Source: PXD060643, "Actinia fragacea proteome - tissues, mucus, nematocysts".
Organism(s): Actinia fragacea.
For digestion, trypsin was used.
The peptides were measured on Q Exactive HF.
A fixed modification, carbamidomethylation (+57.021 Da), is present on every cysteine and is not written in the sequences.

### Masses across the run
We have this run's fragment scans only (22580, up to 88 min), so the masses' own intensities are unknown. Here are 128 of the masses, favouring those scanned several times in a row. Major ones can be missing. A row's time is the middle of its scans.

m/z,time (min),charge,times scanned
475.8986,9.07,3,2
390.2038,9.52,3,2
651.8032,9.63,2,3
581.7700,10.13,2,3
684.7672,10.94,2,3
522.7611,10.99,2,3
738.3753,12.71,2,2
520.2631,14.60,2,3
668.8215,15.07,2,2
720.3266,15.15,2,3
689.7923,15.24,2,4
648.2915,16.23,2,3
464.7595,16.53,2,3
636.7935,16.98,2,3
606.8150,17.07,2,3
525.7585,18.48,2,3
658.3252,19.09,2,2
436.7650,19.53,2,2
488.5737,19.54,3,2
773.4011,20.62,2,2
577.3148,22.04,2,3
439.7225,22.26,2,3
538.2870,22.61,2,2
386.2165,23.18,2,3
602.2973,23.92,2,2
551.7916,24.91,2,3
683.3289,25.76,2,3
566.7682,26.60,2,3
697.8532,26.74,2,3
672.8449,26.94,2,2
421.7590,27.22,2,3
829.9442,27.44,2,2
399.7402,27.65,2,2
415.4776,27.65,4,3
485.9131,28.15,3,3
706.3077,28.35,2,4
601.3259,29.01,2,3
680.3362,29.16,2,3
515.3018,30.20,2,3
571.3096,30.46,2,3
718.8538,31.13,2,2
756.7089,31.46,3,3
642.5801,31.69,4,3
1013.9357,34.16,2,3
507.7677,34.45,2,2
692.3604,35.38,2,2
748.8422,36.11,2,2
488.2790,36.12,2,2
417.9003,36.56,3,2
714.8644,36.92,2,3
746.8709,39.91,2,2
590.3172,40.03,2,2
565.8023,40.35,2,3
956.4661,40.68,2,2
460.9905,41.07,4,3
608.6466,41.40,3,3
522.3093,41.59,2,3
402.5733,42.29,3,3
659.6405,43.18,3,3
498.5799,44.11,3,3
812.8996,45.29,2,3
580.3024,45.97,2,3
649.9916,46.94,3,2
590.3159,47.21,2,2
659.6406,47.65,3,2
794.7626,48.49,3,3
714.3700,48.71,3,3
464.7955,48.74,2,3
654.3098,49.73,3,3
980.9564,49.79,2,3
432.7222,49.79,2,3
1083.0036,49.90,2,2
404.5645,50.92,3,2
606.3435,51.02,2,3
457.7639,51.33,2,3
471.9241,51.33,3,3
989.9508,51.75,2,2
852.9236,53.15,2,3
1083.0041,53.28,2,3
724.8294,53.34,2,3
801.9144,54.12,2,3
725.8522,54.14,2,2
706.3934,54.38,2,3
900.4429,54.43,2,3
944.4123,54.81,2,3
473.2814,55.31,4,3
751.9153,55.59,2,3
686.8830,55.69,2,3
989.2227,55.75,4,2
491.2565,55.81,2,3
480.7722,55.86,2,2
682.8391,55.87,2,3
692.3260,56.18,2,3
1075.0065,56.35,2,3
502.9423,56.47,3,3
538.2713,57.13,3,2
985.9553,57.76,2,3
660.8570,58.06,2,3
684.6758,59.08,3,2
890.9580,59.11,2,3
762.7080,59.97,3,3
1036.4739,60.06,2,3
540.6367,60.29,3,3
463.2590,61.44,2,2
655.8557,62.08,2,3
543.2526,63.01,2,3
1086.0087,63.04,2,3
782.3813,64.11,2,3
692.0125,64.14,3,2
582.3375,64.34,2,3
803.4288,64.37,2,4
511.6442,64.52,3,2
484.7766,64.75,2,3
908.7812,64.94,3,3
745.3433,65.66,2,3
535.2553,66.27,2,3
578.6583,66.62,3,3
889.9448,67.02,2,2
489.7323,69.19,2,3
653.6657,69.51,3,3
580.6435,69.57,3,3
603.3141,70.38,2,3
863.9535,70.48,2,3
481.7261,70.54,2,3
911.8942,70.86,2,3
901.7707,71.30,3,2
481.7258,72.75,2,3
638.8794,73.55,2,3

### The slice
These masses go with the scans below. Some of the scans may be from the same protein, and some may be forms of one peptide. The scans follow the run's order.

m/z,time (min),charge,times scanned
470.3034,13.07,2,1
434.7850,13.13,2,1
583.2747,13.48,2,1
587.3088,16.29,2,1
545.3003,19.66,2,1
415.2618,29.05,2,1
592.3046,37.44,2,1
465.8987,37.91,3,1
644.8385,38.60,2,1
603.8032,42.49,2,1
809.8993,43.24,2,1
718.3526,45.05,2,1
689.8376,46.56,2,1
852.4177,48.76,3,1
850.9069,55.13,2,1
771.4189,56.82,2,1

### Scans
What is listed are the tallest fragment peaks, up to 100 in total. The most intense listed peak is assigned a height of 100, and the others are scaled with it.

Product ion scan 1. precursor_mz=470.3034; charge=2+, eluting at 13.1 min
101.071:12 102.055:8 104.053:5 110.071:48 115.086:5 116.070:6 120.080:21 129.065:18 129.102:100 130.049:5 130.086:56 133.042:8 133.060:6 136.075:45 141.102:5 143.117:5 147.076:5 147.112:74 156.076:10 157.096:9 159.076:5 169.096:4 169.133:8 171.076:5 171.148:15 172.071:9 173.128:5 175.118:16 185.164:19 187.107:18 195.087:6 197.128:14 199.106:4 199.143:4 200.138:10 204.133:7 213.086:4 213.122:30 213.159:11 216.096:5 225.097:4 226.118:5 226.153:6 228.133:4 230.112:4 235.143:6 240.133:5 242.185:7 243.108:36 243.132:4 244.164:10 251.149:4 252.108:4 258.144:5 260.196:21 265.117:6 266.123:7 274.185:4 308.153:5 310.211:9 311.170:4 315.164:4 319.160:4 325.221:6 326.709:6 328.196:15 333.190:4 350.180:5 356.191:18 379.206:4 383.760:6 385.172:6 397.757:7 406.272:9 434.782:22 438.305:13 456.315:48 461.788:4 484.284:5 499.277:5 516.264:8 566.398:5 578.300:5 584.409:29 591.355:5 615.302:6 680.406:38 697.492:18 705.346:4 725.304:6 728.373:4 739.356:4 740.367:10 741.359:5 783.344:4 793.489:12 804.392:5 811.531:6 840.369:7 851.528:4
Interpreted peaks:
y1 +K 147.112
y2 +I 260.196
y4 +PV 456.315
y5 +K 584.409
y6 +L 697.492
y7 +N 811.531
y7^2 406.272
y8^2 +G 434.782
b2 +AG 129.065
b3 +N 243.108
b4 +L 356.191
b5 +K 484.284
b7 +PV 680.406
b8 +I 793.489
y1-18 129.102
y1-17 130.086
y2-18 242.185
y4-18 438.305
y7-17^2 397.757
y8-17 851.528
b3-18 225.097
a2 101.071
a4 328.196
prec-17^2 461.788
internal-PVI 310.211
internal-KPV 325.221
Best hit: AGNLKPVIK
ID confidence: 0.99
Source protein: Protein disulfide-isomerase (LOC116301764, A0A6P8IJX6, Actinia tenebrosa)

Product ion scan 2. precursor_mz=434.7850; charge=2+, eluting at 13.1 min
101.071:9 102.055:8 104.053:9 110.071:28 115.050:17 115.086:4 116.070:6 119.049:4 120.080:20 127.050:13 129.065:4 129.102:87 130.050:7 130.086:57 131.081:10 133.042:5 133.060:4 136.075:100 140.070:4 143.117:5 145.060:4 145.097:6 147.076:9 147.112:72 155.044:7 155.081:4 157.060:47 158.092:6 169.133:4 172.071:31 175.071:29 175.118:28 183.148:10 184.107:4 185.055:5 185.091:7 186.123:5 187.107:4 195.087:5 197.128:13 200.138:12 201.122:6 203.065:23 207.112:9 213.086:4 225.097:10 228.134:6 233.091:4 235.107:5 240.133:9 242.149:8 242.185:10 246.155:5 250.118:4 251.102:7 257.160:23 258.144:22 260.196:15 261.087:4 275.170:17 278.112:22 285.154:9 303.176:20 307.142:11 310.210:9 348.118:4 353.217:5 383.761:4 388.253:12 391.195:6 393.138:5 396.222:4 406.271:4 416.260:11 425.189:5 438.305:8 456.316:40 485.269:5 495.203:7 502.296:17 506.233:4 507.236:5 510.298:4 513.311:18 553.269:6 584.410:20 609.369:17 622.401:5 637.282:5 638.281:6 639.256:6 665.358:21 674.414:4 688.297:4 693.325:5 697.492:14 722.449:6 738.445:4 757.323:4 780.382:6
Against scan 1, the neutral mass is about 71.04 Da lighter. The peaks in common include that scan's y1, y2, y4, y5, y6 and y7^2. Shifted by that mass: that scan's b3 to 172.071 (b2 here), b4 to 285.154 (b3 here), b7 to 609.369 (b6 here), b8 to 722.449 (b7 here).
Interpreted peaks:
y1 +K 147.112
y2 +I 260.196
y4 +PV 456.316
y5 +K 584.410
y6 +L 697.492
y7^2 +N 406.271
b2 +GN 172.071
b3 +L 285.154
b5 +KP 510.298
b6 +V 609.369
b7 +I 722.449
y1-18 129.102
y1-17 130.086
y2-18 242.185
y4-18 438.305
b2-17 155.044
b4-17 396.222
b7-17^2 353.217
a3 257.160
internal-PVI 310.210
Best hit: GNLKPVIK
ID confidence: 0.99
Source protein: Protein disulfide-isomerase (LOC116301764, A0A6P8IJX6, Actinia tenebrosa)

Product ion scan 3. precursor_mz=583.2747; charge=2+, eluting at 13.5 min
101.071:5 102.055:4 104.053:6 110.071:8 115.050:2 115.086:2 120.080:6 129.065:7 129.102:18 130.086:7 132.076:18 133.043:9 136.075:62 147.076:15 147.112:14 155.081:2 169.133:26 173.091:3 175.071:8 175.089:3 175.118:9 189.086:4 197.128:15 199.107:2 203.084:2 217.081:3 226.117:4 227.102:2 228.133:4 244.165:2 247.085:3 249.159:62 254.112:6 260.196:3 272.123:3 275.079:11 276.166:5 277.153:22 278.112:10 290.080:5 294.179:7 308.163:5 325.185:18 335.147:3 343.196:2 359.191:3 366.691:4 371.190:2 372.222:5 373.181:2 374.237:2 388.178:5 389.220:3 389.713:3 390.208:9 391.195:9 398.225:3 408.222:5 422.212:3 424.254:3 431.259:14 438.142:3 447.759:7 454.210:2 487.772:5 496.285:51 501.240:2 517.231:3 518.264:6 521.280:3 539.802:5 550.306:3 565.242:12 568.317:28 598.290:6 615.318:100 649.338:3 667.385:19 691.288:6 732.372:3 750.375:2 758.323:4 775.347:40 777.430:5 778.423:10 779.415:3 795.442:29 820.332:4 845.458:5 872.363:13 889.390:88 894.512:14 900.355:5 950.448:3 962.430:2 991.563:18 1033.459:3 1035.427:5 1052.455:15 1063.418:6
Interpreted peaks:
y1 +R 175.118
y2 +T 276.166
y3 +N 390.208
y4 +Q 518.264
y5 +P 615.318
y5^2 308.163
y6 +C 775.347
y6^2 388.178
y7 +N 889.390
y8 +Y 1052.455
b2 +LY 277.153
b3 +N 391.195
y4-17 501.240
y5-17 598.290
y8-17 1035.427
b3-18 373.181
b6-18 758.323
b7-18 872.363
a2 249.159
internal-PQ 226.117
internal-NC-28 247.085
internal-NC 275.079
internal-YN 278.112
internal-YNC 438.142
imm. Q 101.071
imm. C(cam) 133.043
imm. Y 136.075
Best hit: LYNCPQNTR
ID confidence: 0.99
Source protein: Uncharacterized protein LOC116297541 (LOC116297541, A0A6P8I287, Actinia tenebrosa)

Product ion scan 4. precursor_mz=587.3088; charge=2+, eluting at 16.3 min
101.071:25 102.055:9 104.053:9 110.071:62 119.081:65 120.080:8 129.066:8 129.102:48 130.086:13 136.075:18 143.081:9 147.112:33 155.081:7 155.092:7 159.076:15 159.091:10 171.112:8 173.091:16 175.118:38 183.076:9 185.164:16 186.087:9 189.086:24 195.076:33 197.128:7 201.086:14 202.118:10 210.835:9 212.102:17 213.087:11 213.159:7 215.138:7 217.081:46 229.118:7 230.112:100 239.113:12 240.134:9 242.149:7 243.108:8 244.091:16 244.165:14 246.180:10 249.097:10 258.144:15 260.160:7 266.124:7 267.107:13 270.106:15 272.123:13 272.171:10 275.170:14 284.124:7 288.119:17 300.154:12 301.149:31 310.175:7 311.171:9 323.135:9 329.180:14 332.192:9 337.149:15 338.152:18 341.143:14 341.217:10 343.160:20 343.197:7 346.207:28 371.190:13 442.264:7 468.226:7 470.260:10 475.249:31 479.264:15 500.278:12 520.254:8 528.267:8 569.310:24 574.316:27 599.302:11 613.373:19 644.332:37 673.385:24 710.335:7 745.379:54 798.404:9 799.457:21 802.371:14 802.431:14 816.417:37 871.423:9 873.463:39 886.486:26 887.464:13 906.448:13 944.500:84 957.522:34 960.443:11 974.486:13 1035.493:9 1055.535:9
Interpreted peaks:
y1 +K 147.112
y2 +P 244.165
y5 +NVR 613.373
y6 +W 799.457
y7 +S 886.486
y8 +A 957.522
y8^2 479.264
b2 +SE 217.081
b3 +A 288.119
y1-18 129.102
y1-17 130.086
y8-18^2 470.260
b3-18 270.106
a2 189.086
imm. E 102.055
imm. W 159.091
Best hit: SEASWNVRPK
ID confidence: 0.90
Source protein: Actin-like protein 6A (LOC116286846, A0A6P8H1L2, Actinia tenebrosa)

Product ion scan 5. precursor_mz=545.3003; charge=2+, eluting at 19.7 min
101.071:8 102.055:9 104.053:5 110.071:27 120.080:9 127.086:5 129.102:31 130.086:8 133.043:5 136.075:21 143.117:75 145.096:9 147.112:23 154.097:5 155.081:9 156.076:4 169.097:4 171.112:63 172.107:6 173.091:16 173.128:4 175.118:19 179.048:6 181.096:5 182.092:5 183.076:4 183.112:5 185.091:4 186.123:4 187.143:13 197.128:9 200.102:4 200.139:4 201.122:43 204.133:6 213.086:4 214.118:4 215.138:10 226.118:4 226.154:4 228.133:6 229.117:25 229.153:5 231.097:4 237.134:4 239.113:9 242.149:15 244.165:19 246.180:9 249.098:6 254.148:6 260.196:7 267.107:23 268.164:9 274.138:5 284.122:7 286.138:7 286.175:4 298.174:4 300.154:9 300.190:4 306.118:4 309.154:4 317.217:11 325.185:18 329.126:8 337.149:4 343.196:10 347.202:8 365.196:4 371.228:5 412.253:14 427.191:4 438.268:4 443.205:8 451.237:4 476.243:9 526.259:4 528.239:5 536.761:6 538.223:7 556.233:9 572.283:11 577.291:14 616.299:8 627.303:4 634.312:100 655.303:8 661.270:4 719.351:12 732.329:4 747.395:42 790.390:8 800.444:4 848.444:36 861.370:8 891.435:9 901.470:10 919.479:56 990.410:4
Interpreted peaks:
y1 +R 175.118
y3 +TA 347.202
y4 +E 476.243
y5 +T 577.291
y6 +G 634.312
y7 +L 747.395
y8 +T 848.444
y9 +A 919.479
b2 +AV 171.112
b3 +A 242.149
b4 +T 343.196
y6-18 616.299
y7-18^2 365.196
y9-18 901.470
y9-18^2 451.237
b4-18 325.185
b5-18 438.268
a2 143.117
internal-AT-28 145.096
internal-AT-18 155.081
internal-AT 173.091
internal-TL-28 187.143
internal-TL-18 197.128
internal-TE-18 213.086
internal-TL 215.138
internal-TE 231.097
internal-ATL-18 268.164
internal-ATL 286.175
imm. E 102.055
Best hit: AVATLGTETAR
ID confidence: 0.99
Source protein: Importin subunit beta-1-like (LOC116293409, A0A6P8HVS4, Actinia tenebrosa)

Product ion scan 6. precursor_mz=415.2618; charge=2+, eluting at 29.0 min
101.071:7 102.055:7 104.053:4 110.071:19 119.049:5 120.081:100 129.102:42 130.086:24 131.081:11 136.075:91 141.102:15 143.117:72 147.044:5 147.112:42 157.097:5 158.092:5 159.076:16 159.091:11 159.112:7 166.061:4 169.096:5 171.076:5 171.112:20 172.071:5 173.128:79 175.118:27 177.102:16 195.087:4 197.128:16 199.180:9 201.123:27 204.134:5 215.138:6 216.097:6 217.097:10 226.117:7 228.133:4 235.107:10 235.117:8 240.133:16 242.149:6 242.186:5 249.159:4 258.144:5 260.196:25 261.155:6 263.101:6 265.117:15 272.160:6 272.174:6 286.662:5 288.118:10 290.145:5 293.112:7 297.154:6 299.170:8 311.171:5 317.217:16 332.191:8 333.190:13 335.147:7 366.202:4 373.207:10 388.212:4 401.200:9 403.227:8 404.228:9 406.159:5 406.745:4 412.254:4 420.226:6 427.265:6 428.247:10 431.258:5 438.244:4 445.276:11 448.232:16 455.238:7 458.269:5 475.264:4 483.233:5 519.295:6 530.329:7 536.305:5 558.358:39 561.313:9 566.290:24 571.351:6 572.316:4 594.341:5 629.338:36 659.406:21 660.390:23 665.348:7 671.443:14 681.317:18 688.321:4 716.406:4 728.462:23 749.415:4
Interpreted peaks:
y1 +K 147.112
y2 +L 260.196
y3 +G 317.217
y4 +Q 445.276
y5 +I 558.358
y6 +I 671.443
y7 +G 728.462
b2 +TG 159.076
b3 +I 272.160
y1-18 129.102
y1-17 130.086
y2-18 242.186
y4-18 427.265
y4-17 428.247
a2 131.081
prec-17^2 406.745
imm. Q 101.071
Best hit: TGIIQGLK
ID confidence: 0.99
Source protein: Importin subunit beta-1-like (LOC116293409, A0A6P8HVS4, Actinia tenebrosa)

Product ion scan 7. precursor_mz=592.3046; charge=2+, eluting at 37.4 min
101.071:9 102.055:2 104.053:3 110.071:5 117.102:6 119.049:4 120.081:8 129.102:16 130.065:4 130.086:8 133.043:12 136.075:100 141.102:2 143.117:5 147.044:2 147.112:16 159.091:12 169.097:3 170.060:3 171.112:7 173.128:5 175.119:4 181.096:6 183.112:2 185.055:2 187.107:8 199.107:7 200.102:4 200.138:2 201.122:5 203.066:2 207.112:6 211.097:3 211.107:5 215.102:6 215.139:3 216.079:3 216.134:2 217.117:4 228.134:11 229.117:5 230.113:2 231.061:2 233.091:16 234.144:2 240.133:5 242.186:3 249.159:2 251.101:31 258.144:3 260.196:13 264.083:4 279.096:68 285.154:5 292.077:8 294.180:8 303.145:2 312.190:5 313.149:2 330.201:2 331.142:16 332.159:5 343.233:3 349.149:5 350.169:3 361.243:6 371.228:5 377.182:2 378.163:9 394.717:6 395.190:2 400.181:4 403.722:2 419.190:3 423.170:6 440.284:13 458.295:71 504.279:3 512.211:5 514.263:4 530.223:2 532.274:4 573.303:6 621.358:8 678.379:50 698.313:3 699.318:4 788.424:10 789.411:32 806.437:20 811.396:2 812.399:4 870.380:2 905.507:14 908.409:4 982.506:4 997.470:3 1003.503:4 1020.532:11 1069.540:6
Interpreted peaks:
y1 +K 147.112
y2 +L 260.196
y3 +T 361.243
y4 +P 458.295
y5 +Y 621.358
y6 +G 678.379
y7 +Q 806.437
y7^2 403.722
y8 +V 905.507
y9 +D 1020.532
b2 +YD 279.096
b3 +V 378.163
y1-18 129.102
y1-17 130.086
y2-18 242.186
y3-18 343.233
y4-18 440.284
y7-18 788.424
y7-17 789.411
y7-18^2 394.717
y9-17 1003.503
a2 251.101
a3 350.169
internal-PT-28 171.112
internal-PT-18 181.096
internal-DV-28 187.107
internal-PT 199.107
internal-VQ-28 200.138
internal-DV 215.102
internal-TL 215.139
internal-VQ 228.134
internal-VQG 285.154
internal-PTL-18 294.180
internal-PTL 312.190
internal-QGY 349.149
internal-DVQG 400.181
internal-GYPT 419.190
imm. Q 101.071
imm. Y 136.075
Best hit: YDVQGYPTLK
ID confidence: 0.99
Source protein: Protein disulfide-isomerase (LOC116301764, A0A6P8IJX6, Actinia tenebrosa)

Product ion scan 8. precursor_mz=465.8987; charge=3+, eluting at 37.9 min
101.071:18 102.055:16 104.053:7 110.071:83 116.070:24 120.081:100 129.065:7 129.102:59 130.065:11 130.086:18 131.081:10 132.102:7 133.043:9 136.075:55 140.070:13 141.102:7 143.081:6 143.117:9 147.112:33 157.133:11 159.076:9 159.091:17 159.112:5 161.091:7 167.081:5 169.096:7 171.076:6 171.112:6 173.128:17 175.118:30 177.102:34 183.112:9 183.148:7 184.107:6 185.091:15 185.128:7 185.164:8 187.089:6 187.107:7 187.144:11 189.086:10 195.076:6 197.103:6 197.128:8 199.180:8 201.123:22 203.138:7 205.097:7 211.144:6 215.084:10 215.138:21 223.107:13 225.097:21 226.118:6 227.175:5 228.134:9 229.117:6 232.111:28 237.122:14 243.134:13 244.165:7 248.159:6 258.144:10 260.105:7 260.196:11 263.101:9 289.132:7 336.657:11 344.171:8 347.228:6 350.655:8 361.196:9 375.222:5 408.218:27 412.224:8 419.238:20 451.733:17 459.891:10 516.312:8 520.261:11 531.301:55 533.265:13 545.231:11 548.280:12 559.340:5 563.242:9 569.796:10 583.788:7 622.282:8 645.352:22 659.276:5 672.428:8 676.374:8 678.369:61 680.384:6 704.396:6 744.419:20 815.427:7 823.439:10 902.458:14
Interpreted peaks:
y1 +R 175.118
y2 +W 361.196
y4 +GI 531.301
y5 +F 678.369
y6 +H 815.427
y6^2 408.218
y7 +S 902.458
y7^2 451.733
y8^2 +Y 533.265
y9^2 +T 583.788
y2-17 344.171
b5-18 563.242
b6-18^2 350.655
a1 101.071
prec-18^3 459.891
imm. H 110.071
imm. F 120.081
imm. Y 136.075
imm. W 159.091
Best hit: QTTYSHFGIWR
ID confidence: 0.99
Source protein: Uncharacterized protein LOC116297541 (LOC116297541, A0A6P8I287, Actinia tenebrosa)

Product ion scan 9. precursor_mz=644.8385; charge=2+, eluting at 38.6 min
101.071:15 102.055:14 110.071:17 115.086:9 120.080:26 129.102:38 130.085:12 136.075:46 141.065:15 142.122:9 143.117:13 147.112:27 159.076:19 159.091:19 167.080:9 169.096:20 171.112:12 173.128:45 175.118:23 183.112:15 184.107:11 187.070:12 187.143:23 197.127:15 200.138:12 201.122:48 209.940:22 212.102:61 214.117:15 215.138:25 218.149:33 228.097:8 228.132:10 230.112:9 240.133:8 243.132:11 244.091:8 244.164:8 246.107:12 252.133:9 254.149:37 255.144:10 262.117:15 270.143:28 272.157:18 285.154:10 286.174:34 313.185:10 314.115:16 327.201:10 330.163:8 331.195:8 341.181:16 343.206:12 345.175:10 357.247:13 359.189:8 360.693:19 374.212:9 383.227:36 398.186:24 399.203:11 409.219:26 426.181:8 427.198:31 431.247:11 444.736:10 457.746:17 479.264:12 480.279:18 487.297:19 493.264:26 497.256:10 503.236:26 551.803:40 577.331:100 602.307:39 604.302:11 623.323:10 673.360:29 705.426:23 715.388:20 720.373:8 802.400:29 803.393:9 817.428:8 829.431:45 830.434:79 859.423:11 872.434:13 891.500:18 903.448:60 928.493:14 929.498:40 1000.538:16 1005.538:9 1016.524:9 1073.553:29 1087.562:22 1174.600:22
Interpreted peaks:
y3 +PAV 286.174
y4 +P 383.227
y5 +P 480.279
y6 +P 577.331
y7 +K 705.426
y8 +W 891.500
y9 +N 1005.538
y10^2 +P 551.803
b2 +AD 187.070
y2-18 171.112
a2 159.076
imm. W 159.091
Best hit: ADPNWKPPPPAV
ID confidence: 0.99
Source protein: Protein disulfide-isomerase (LOC116301764, A0A6P8IJX6, Actinia tenebrosa)

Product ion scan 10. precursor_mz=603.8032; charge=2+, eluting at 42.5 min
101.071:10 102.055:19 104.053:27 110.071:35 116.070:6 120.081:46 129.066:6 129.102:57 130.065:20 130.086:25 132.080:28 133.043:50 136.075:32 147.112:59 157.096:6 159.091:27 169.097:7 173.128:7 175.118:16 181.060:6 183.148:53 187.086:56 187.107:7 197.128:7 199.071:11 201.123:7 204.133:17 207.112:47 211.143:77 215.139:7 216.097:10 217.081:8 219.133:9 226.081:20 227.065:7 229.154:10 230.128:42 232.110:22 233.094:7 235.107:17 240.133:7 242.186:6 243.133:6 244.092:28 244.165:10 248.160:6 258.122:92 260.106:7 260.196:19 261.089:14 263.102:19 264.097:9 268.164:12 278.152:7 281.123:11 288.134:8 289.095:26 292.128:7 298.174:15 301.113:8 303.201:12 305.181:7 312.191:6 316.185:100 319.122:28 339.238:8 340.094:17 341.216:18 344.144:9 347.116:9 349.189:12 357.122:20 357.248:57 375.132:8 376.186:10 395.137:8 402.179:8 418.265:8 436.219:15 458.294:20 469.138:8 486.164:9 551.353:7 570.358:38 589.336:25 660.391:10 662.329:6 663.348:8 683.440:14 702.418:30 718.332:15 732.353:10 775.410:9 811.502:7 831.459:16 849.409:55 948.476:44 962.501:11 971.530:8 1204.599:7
Interpreted peaks:
y1 +K 147.112
y2 +I 260.196
y3 +P 357.248
y4 +T 458.294
y5 +M 589.336
y6 +I 702.418
y7 +E 831.459
y8 +M 962.501
b2 +EN 244.092
b3 +M 375.132
y1-18 129.102
y1-17 130.086
y2-18 242.186
y3-18 339.238
b2-18 226.081
b2-17 227.065
b3-18 357.122
b4-18 486.164
a1 102.055
a2 216.097
internal-TPI 312.191
imm. M 104.053
Best hit: ENMEIMTPIK picked at isotope +1
ID confidence: 0.99
Source protein: Actin-like protein 6A (LOC116286846, A0A6P8H1L2, Actinia tenebrosa)

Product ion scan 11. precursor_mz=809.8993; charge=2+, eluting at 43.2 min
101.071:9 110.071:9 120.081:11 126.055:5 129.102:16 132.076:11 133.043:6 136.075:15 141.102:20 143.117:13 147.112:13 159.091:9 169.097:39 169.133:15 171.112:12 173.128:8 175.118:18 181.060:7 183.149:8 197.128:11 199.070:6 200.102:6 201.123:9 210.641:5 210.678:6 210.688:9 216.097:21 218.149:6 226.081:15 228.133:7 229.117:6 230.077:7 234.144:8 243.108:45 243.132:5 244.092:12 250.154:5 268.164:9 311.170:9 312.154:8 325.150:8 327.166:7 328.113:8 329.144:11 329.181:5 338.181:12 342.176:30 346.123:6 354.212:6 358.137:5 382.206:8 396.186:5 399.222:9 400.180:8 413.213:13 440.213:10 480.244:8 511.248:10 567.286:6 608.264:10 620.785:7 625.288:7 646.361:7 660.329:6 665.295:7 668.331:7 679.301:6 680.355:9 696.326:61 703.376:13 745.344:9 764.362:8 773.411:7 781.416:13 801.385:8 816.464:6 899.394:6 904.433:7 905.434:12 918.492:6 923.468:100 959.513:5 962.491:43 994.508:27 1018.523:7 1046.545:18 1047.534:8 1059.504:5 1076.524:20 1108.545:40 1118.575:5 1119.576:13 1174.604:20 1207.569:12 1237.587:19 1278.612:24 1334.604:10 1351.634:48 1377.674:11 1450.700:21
Interpreted peaks:
y1 +R 175.118
y2 +Y 338.181
y7 923.468
y8 +A 994.508
y9 +N 1108.545
y10 +E 1237.587
y11 +N 1351.634
y12 +V 1450.700
b2 +AP 169.097
b3 +V 268.164
b4 +N 382.206
b5 +E 511.248
b6 +N 625.288
b7 +A 696.326
y11-17 1334.604
b3-18 250.154
b6-17 608.264
b7-17 679.301
a2 141.102
a4 354.212
a7 668.331
prec-17^2 801.385
internal-PVN 311.170
internal-NEN 358.137
internal-PVNE 440.213
imm. F 120.081
imm. Y 136.075
Best hit: APVNENAPNFNIYR
ID confidence: 0.50
Competing matches: APVNENAPNFNLYR 0.50
Leucine and isoleucine cannot be told apart here.
Source protein: Uncharacterized protein LOC116297069 isoform X1 (LOC116297069, A0A6P8I040, Actinia tenebrosa)

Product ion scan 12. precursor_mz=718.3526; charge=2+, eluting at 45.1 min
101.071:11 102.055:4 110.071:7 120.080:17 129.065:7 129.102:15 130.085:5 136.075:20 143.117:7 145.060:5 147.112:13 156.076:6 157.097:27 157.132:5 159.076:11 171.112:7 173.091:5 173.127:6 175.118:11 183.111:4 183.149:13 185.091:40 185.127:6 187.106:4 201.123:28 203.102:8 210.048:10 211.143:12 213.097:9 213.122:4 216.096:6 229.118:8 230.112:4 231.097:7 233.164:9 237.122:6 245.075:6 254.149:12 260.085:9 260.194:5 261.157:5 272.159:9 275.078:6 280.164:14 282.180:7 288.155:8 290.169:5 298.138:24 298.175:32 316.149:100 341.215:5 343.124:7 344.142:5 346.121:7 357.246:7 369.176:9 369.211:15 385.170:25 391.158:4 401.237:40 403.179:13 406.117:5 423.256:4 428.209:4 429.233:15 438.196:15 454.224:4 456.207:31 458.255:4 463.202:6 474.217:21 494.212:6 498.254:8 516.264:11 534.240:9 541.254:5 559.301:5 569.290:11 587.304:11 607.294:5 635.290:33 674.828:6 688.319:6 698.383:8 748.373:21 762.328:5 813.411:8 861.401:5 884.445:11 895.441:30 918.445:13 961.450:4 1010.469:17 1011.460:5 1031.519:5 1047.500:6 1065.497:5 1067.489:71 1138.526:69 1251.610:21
Interpreted peaks:
y1 +R 175.118
y3 +QC 463.202
y4 +A 534.240
y5 +T 635.290
y6 +I 748.373
y7 +F 895.441
y8 +D 1010.469
y9 +G 1067.489
y10 +A 1138.526
y11 +L 1251.610
y12^2 +P 674.828
b2 +SP 185.091
b3 +L 298.175
b4 +A 369.211
b6 +GD 541.254
b3-18 280.164
b9-18 884.445
a2 157.097
a4 341.215
internal-PLA 282.180
internal-AGDF 391.158
internal-PLAGD 454.224
imm. Q 101.071
imm. F 120.080
Best hit: SPLAGDFITAQCR
ID confidence: 0.99
Source protein: Actin-like protein 6A (LOC116286846, A0A6P8H1L2, Actinia tenebrosa)

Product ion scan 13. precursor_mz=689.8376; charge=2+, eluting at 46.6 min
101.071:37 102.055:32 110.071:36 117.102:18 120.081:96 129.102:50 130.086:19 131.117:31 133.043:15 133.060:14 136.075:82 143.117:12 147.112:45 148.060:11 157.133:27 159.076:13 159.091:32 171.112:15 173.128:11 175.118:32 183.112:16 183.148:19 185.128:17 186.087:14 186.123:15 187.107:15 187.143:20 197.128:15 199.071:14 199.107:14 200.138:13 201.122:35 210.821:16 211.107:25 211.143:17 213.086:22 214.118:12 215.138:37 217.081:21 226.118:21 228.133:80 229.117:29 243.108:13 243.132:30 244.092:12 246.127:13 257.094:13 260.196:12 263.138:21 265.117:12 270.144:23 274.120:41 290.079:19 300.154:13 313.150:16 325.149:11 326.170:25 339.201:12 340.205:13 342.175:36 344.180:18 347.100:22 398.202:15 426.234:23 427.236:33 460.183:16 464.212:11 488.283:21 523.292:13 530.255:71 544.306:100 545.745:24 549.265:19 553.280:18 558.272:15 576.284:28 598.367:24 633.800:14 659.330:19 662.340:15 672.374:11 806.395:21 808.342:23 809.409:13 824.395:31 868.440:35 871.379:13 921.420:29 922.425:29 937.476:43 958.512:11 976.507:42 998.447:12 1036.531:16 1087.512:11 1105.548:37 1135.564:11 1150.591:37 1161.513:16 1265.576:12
Interpreted peaks:
y1 +K 147.112
y5 544.306
y6 +D 659.330
y7 +F 806.395
y9 +GL 976.507
y10 +E 1105.548
y10^2 553.280
y11 +C 1265.576
b2 +IC 274.120
b4 +EG 460.183
y1-18 129.102
y1-17 130.086
a2 246.127
internal-EGL 300.154
internal-CEG 347.100
internal-PSNV 398.202
imm. E 102.055
imm. F 120.081
imm. C(cam) 133.043
Best hit: ICEGLFDPSNVK
ID confidence: 0.99
Source protein: Actin-like protein 6A (LOC116286846, A0A6P8H1L2, Actinia tenebrosa)

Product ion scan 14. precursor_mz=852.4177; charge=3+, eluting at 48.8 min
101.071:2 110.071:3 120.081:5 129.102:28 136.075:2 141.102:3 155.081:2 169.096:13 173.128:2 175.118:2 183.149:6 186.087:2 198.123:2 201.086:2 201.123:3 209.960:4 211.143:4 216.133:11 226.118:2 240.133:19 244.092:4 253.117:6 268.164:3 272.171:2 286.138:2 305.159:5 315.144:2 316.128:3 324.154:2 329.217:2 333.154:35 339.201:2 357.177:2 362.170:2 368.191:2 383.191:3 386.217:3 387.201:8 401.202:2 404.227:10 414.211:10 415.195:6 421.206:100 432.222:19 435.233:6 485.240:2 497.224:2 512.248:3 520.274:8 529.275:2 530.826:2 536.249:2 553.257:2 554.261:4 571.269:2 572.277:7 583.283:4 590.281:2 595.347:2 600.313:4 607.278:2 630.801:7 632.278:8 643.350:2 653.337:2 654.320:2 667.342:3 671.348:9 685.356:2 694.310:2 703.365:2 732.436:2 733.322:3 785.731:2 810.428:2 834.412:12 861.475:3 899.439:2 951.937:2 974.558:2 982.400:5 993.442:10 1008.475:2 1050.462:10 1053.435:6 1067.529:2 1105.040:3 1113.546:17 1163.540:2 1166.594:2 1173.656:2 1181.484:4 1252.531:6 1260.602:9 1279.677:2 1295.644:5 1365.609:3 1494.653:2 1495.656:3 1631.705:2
Interpreted peaks:
y1 +R 175.118
y5 632.278
y6 +T 733.322
y8 +PY 993.442
y8^2 497.224
y9 +G 1050.462
y10 +L 1163.540
y11 +P 1260.602
y11^2 630.801
b2 +DQ 244.092
b3 +L 357.177
b8 899.439
b10 +PA 1067.529
b11 +V 1166.594
b12 +E 1295.644
imm. Q 101.071
imm. Y 136.075
Best hit: DQLEKPSTPAVEPLGPYTPECAR
ID confidence: 0.90
Source protein: Coiled-coil domain-containing protein 105-like (LOC116303234, A0A6P8IQ85, Actinia tenebrosa)
Likely co-fragmented peptide: LSKPILTGLHEIAQACQSGDYPR, 3+, precursor 852.10. Ions: b2 201.123, y2 272.171, b3 329.217, y3 435.233, y5 607.278, y6 694.310, y8 982.400, y9 1053.435, y11 1252.531, y12 1365.609, y13 1494.653, y14 1631.705

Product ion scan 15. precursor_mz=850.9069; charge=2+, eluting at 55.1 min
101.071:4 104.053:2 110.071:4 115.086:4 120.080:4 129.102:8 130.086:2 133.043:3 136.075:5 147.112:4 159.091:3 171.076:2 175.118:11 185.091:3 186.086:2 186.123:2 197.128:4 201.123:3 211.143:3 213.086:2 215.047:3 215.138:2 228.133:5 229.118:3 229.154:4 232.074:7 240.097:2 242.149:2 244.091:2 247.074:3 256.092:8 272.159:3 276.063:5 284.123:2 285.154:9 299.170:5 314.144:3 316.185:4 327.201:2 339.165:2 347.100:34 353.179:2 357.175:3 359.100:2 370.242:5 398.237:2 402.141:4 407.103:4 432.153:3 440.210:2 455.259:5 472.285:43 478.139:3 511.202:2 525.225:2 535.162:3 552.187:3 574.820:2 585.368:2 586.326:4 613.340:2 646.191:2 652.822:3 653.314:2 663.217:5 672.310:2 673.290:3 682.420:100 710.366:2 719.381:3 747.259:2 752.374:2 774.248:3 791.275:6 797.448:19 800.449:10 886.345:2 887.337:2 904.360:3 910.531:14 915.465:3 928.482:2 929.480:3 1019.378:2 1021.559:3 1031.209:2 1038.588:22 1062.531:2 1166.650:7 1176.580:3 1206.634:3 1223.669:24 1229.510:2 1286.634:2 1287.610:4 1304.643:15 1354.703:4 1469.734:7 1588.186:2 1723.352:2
Interpreted peaks:
y1 +R 175.118
y4 +PSL 472.285
y5 +L 585.368
y6 +P 682.420
y7 +D 797.448
y8 +L 910.531
y9 +Q 1038.588
y10 +Q 1166.650
y11 +G 1223.669
y12 +M 1354.703
y13 +D 1469.734
b2 +AC 232.074
b3 +D 347.100
b4 +M 478.139
b5 +G 535.162
b6 +Q 663.217
b7 +Q 791.275
b8 +L 904.360
b9 +D 1019.378
y4-17 455.259
y9-17 1021.559
y10-18^2 574.820
y11-17 1206.634
b6-17 646.191
b7-17 774.248
b8-18 886.345
b8-17 887.337
internal-PS 185.091
internal-GQ 186.086
internal-SL 201.123
internal-PL 211.143
internal-DP 213.086
internal-LD 229.118
internal-QL 242.149
internal-DM 247.074
internal-CD 276.063
internal-GQQ 314.144
internal-QLD 357.175
internal-CDM 407.103
internal-DMGQ 432.153
imm. Q 101.071
imm. M 104.053
imm. C(cam) 133.043
Best hit: ACDMGQQLDPLPSLR
ID confidence: 0.99
Source protein: Coiled-coil domain-containing protein 105-like (LOC116303234, A0A6P8IQ85, Actinia tenebrosa)

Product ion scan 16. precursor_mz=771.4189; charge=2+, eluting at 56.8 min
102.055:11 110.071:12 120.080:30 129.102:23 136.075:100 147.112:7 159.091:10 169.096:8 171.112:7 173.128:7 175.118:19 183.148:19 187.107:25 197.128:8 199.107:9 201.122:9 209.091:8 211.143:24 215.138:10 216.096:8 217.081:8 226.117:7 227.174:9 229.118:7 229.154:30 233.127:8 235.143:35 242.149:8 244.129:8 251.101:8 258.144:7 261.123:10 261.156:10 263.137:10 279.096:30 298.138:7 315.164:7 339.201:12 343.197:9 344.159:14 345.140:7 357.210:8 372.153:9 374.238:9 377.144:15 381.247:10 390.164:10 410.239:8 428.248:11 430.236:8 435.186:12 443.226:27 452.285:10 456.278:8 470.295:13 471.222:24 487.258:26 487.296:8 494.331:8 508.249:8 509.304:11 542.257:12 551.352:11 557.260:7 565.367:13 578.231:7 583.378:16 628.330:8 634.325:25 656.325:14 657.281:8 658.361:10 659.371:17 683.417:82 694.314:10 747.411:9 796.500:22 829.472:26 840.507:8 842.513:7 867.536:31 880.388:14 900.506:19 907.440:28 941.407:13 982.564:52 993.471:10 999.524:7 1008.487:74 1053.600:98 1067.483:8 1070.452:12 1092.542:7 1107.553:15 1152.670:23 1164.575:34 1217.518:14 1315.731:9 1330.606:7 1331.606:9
Interpreted peaks:
y1 +R 175.118
y4 +IAQ 487.296
y6 +PV 683.417
y7 +L 796.500
y8 +A 867.536
y9 +D 982.564
y10 +A 1053.600
y11 +V 1152.670
y12 +Y 1315.731
b3 +EPY 390.164
b2-18 209.091
b3-18 372.153
b4-18 471.222
b5-18 542.257
b6-18 657.281
a1 102.055
a2 199.107
internal-ALPV 381.247
internal-PVIAQ 509.304
imm. Y 136.075
Best hit: EPYVADALPVIAQR
ID confidence: 0.99
Source protein: Importin subunit beta-1-like (LOC116293409, A0A6P8HVS4, Actinia tenebrosa)

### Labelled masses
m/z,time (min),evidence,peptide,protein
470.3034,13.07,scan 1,AGNLKPVIK,Protein disulfide-isomerase (A0A6P8IJX6)
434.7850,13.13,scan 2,GNLKPVIK,Protein disulfide-isomerase (A0A6P8IJX6)
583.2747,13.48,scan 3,LYNCPQNTR,Uncharacterized protein LOC116297541 (A0A6P8I287)
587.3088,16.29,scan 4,SEASWNVRPK,Actin-like protein 6A (A0A6P8H1L2)
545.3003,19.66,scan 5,AVATLGTETAR,Importin subunit beta-1-like (A0A6P8HVS4)
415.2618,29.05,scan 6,TGIIQGLK,Importin subunit beta-1-like (A0A6P8HVS4)
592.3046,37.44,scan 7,YDVQGYPTLK,Protein disulfide-isomerase (A0A6P8IJX6)
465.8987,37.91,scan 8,QTTYSHFGIWR,Uncharacterized protein LOC116297541 (A0A6P8I287)
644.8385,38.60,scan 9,ADPNWKPPPPAV,Protein disulfide-isomerase (A0A6P8IJX6)
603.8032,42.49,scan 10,ENMEIMTPIK picked at isotope +1,Actin-like protein 6A (A0A6P8H1L2)
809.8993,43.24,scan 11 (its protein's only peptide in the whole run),APVNENAPNFNIYR (I or L uncertain),Uncharacterized protein LOC116297069 isoform X1 (A0A6P8I040) (rests on one peptide)
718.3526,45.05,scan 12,SPLAGDFITAQCR,Actin-like protein 6A (A0A6P8H1L2)
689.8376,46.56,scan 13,ICEGLFDPSNVK,Actin-like protein 6A (A0A6P8H1L2)
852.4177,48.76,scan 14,DQLEKPSTPAVEPLGPYTPECAR,Coiled-coil domain-containing protein 105-like (A0A6P8IQ85)
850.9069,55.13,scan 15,ACDMGQQLDPLPSLR,Coiled-coil domain-containing protein 105-like (A0A6P8IQ85)
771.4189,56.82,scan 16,EPYVADALPVIAQR,Importin subunit beta-1-like (A0A6P8HVS4)

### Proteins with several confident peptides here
- Scans 1, 2, 7 and 9: 4 peptides of Protein disulfide-isomerase (LOC116301764, A0A6P8IJX6, Actinia tenebrosa). These scans cover residues 166-177, 245-254 and 505-513 of its 641 residues.
- Scans 3 and 8: 2 peptides of Uncharacterized protein LOC116297541 (LOC116297541, A0A6P8I287, Actinia tenebrosa). These scans cover residues 57-65 and 109-119 of its 287 residues.
- Scans 4, 10, 12 and 13: 4 peptides of Actin-like protein 6A (LOC116286846, A0A6P8H1L2, Actinia tenebrosa). These scans cover residues 84-93, 127-136, 199-211 and 303-314 of its 428 residues.
- Scans 5, 6 and 16: 3 peptides of Importin subunit beta-1-like (LOC116293409, A0A6P8HVS4, Actinia tenebrosa). These scans cover residues 95-105, 404-417 and 772-779 of its 877 residues.
- Scans 14 and 15: 2 peptides of Coiled-coil domain-containing protein 105-like (LOC116303234, A0A6P8IQ85, Actinia tenebrosa). These scans cover residues 33-47 and 194-216 of its 400 residues.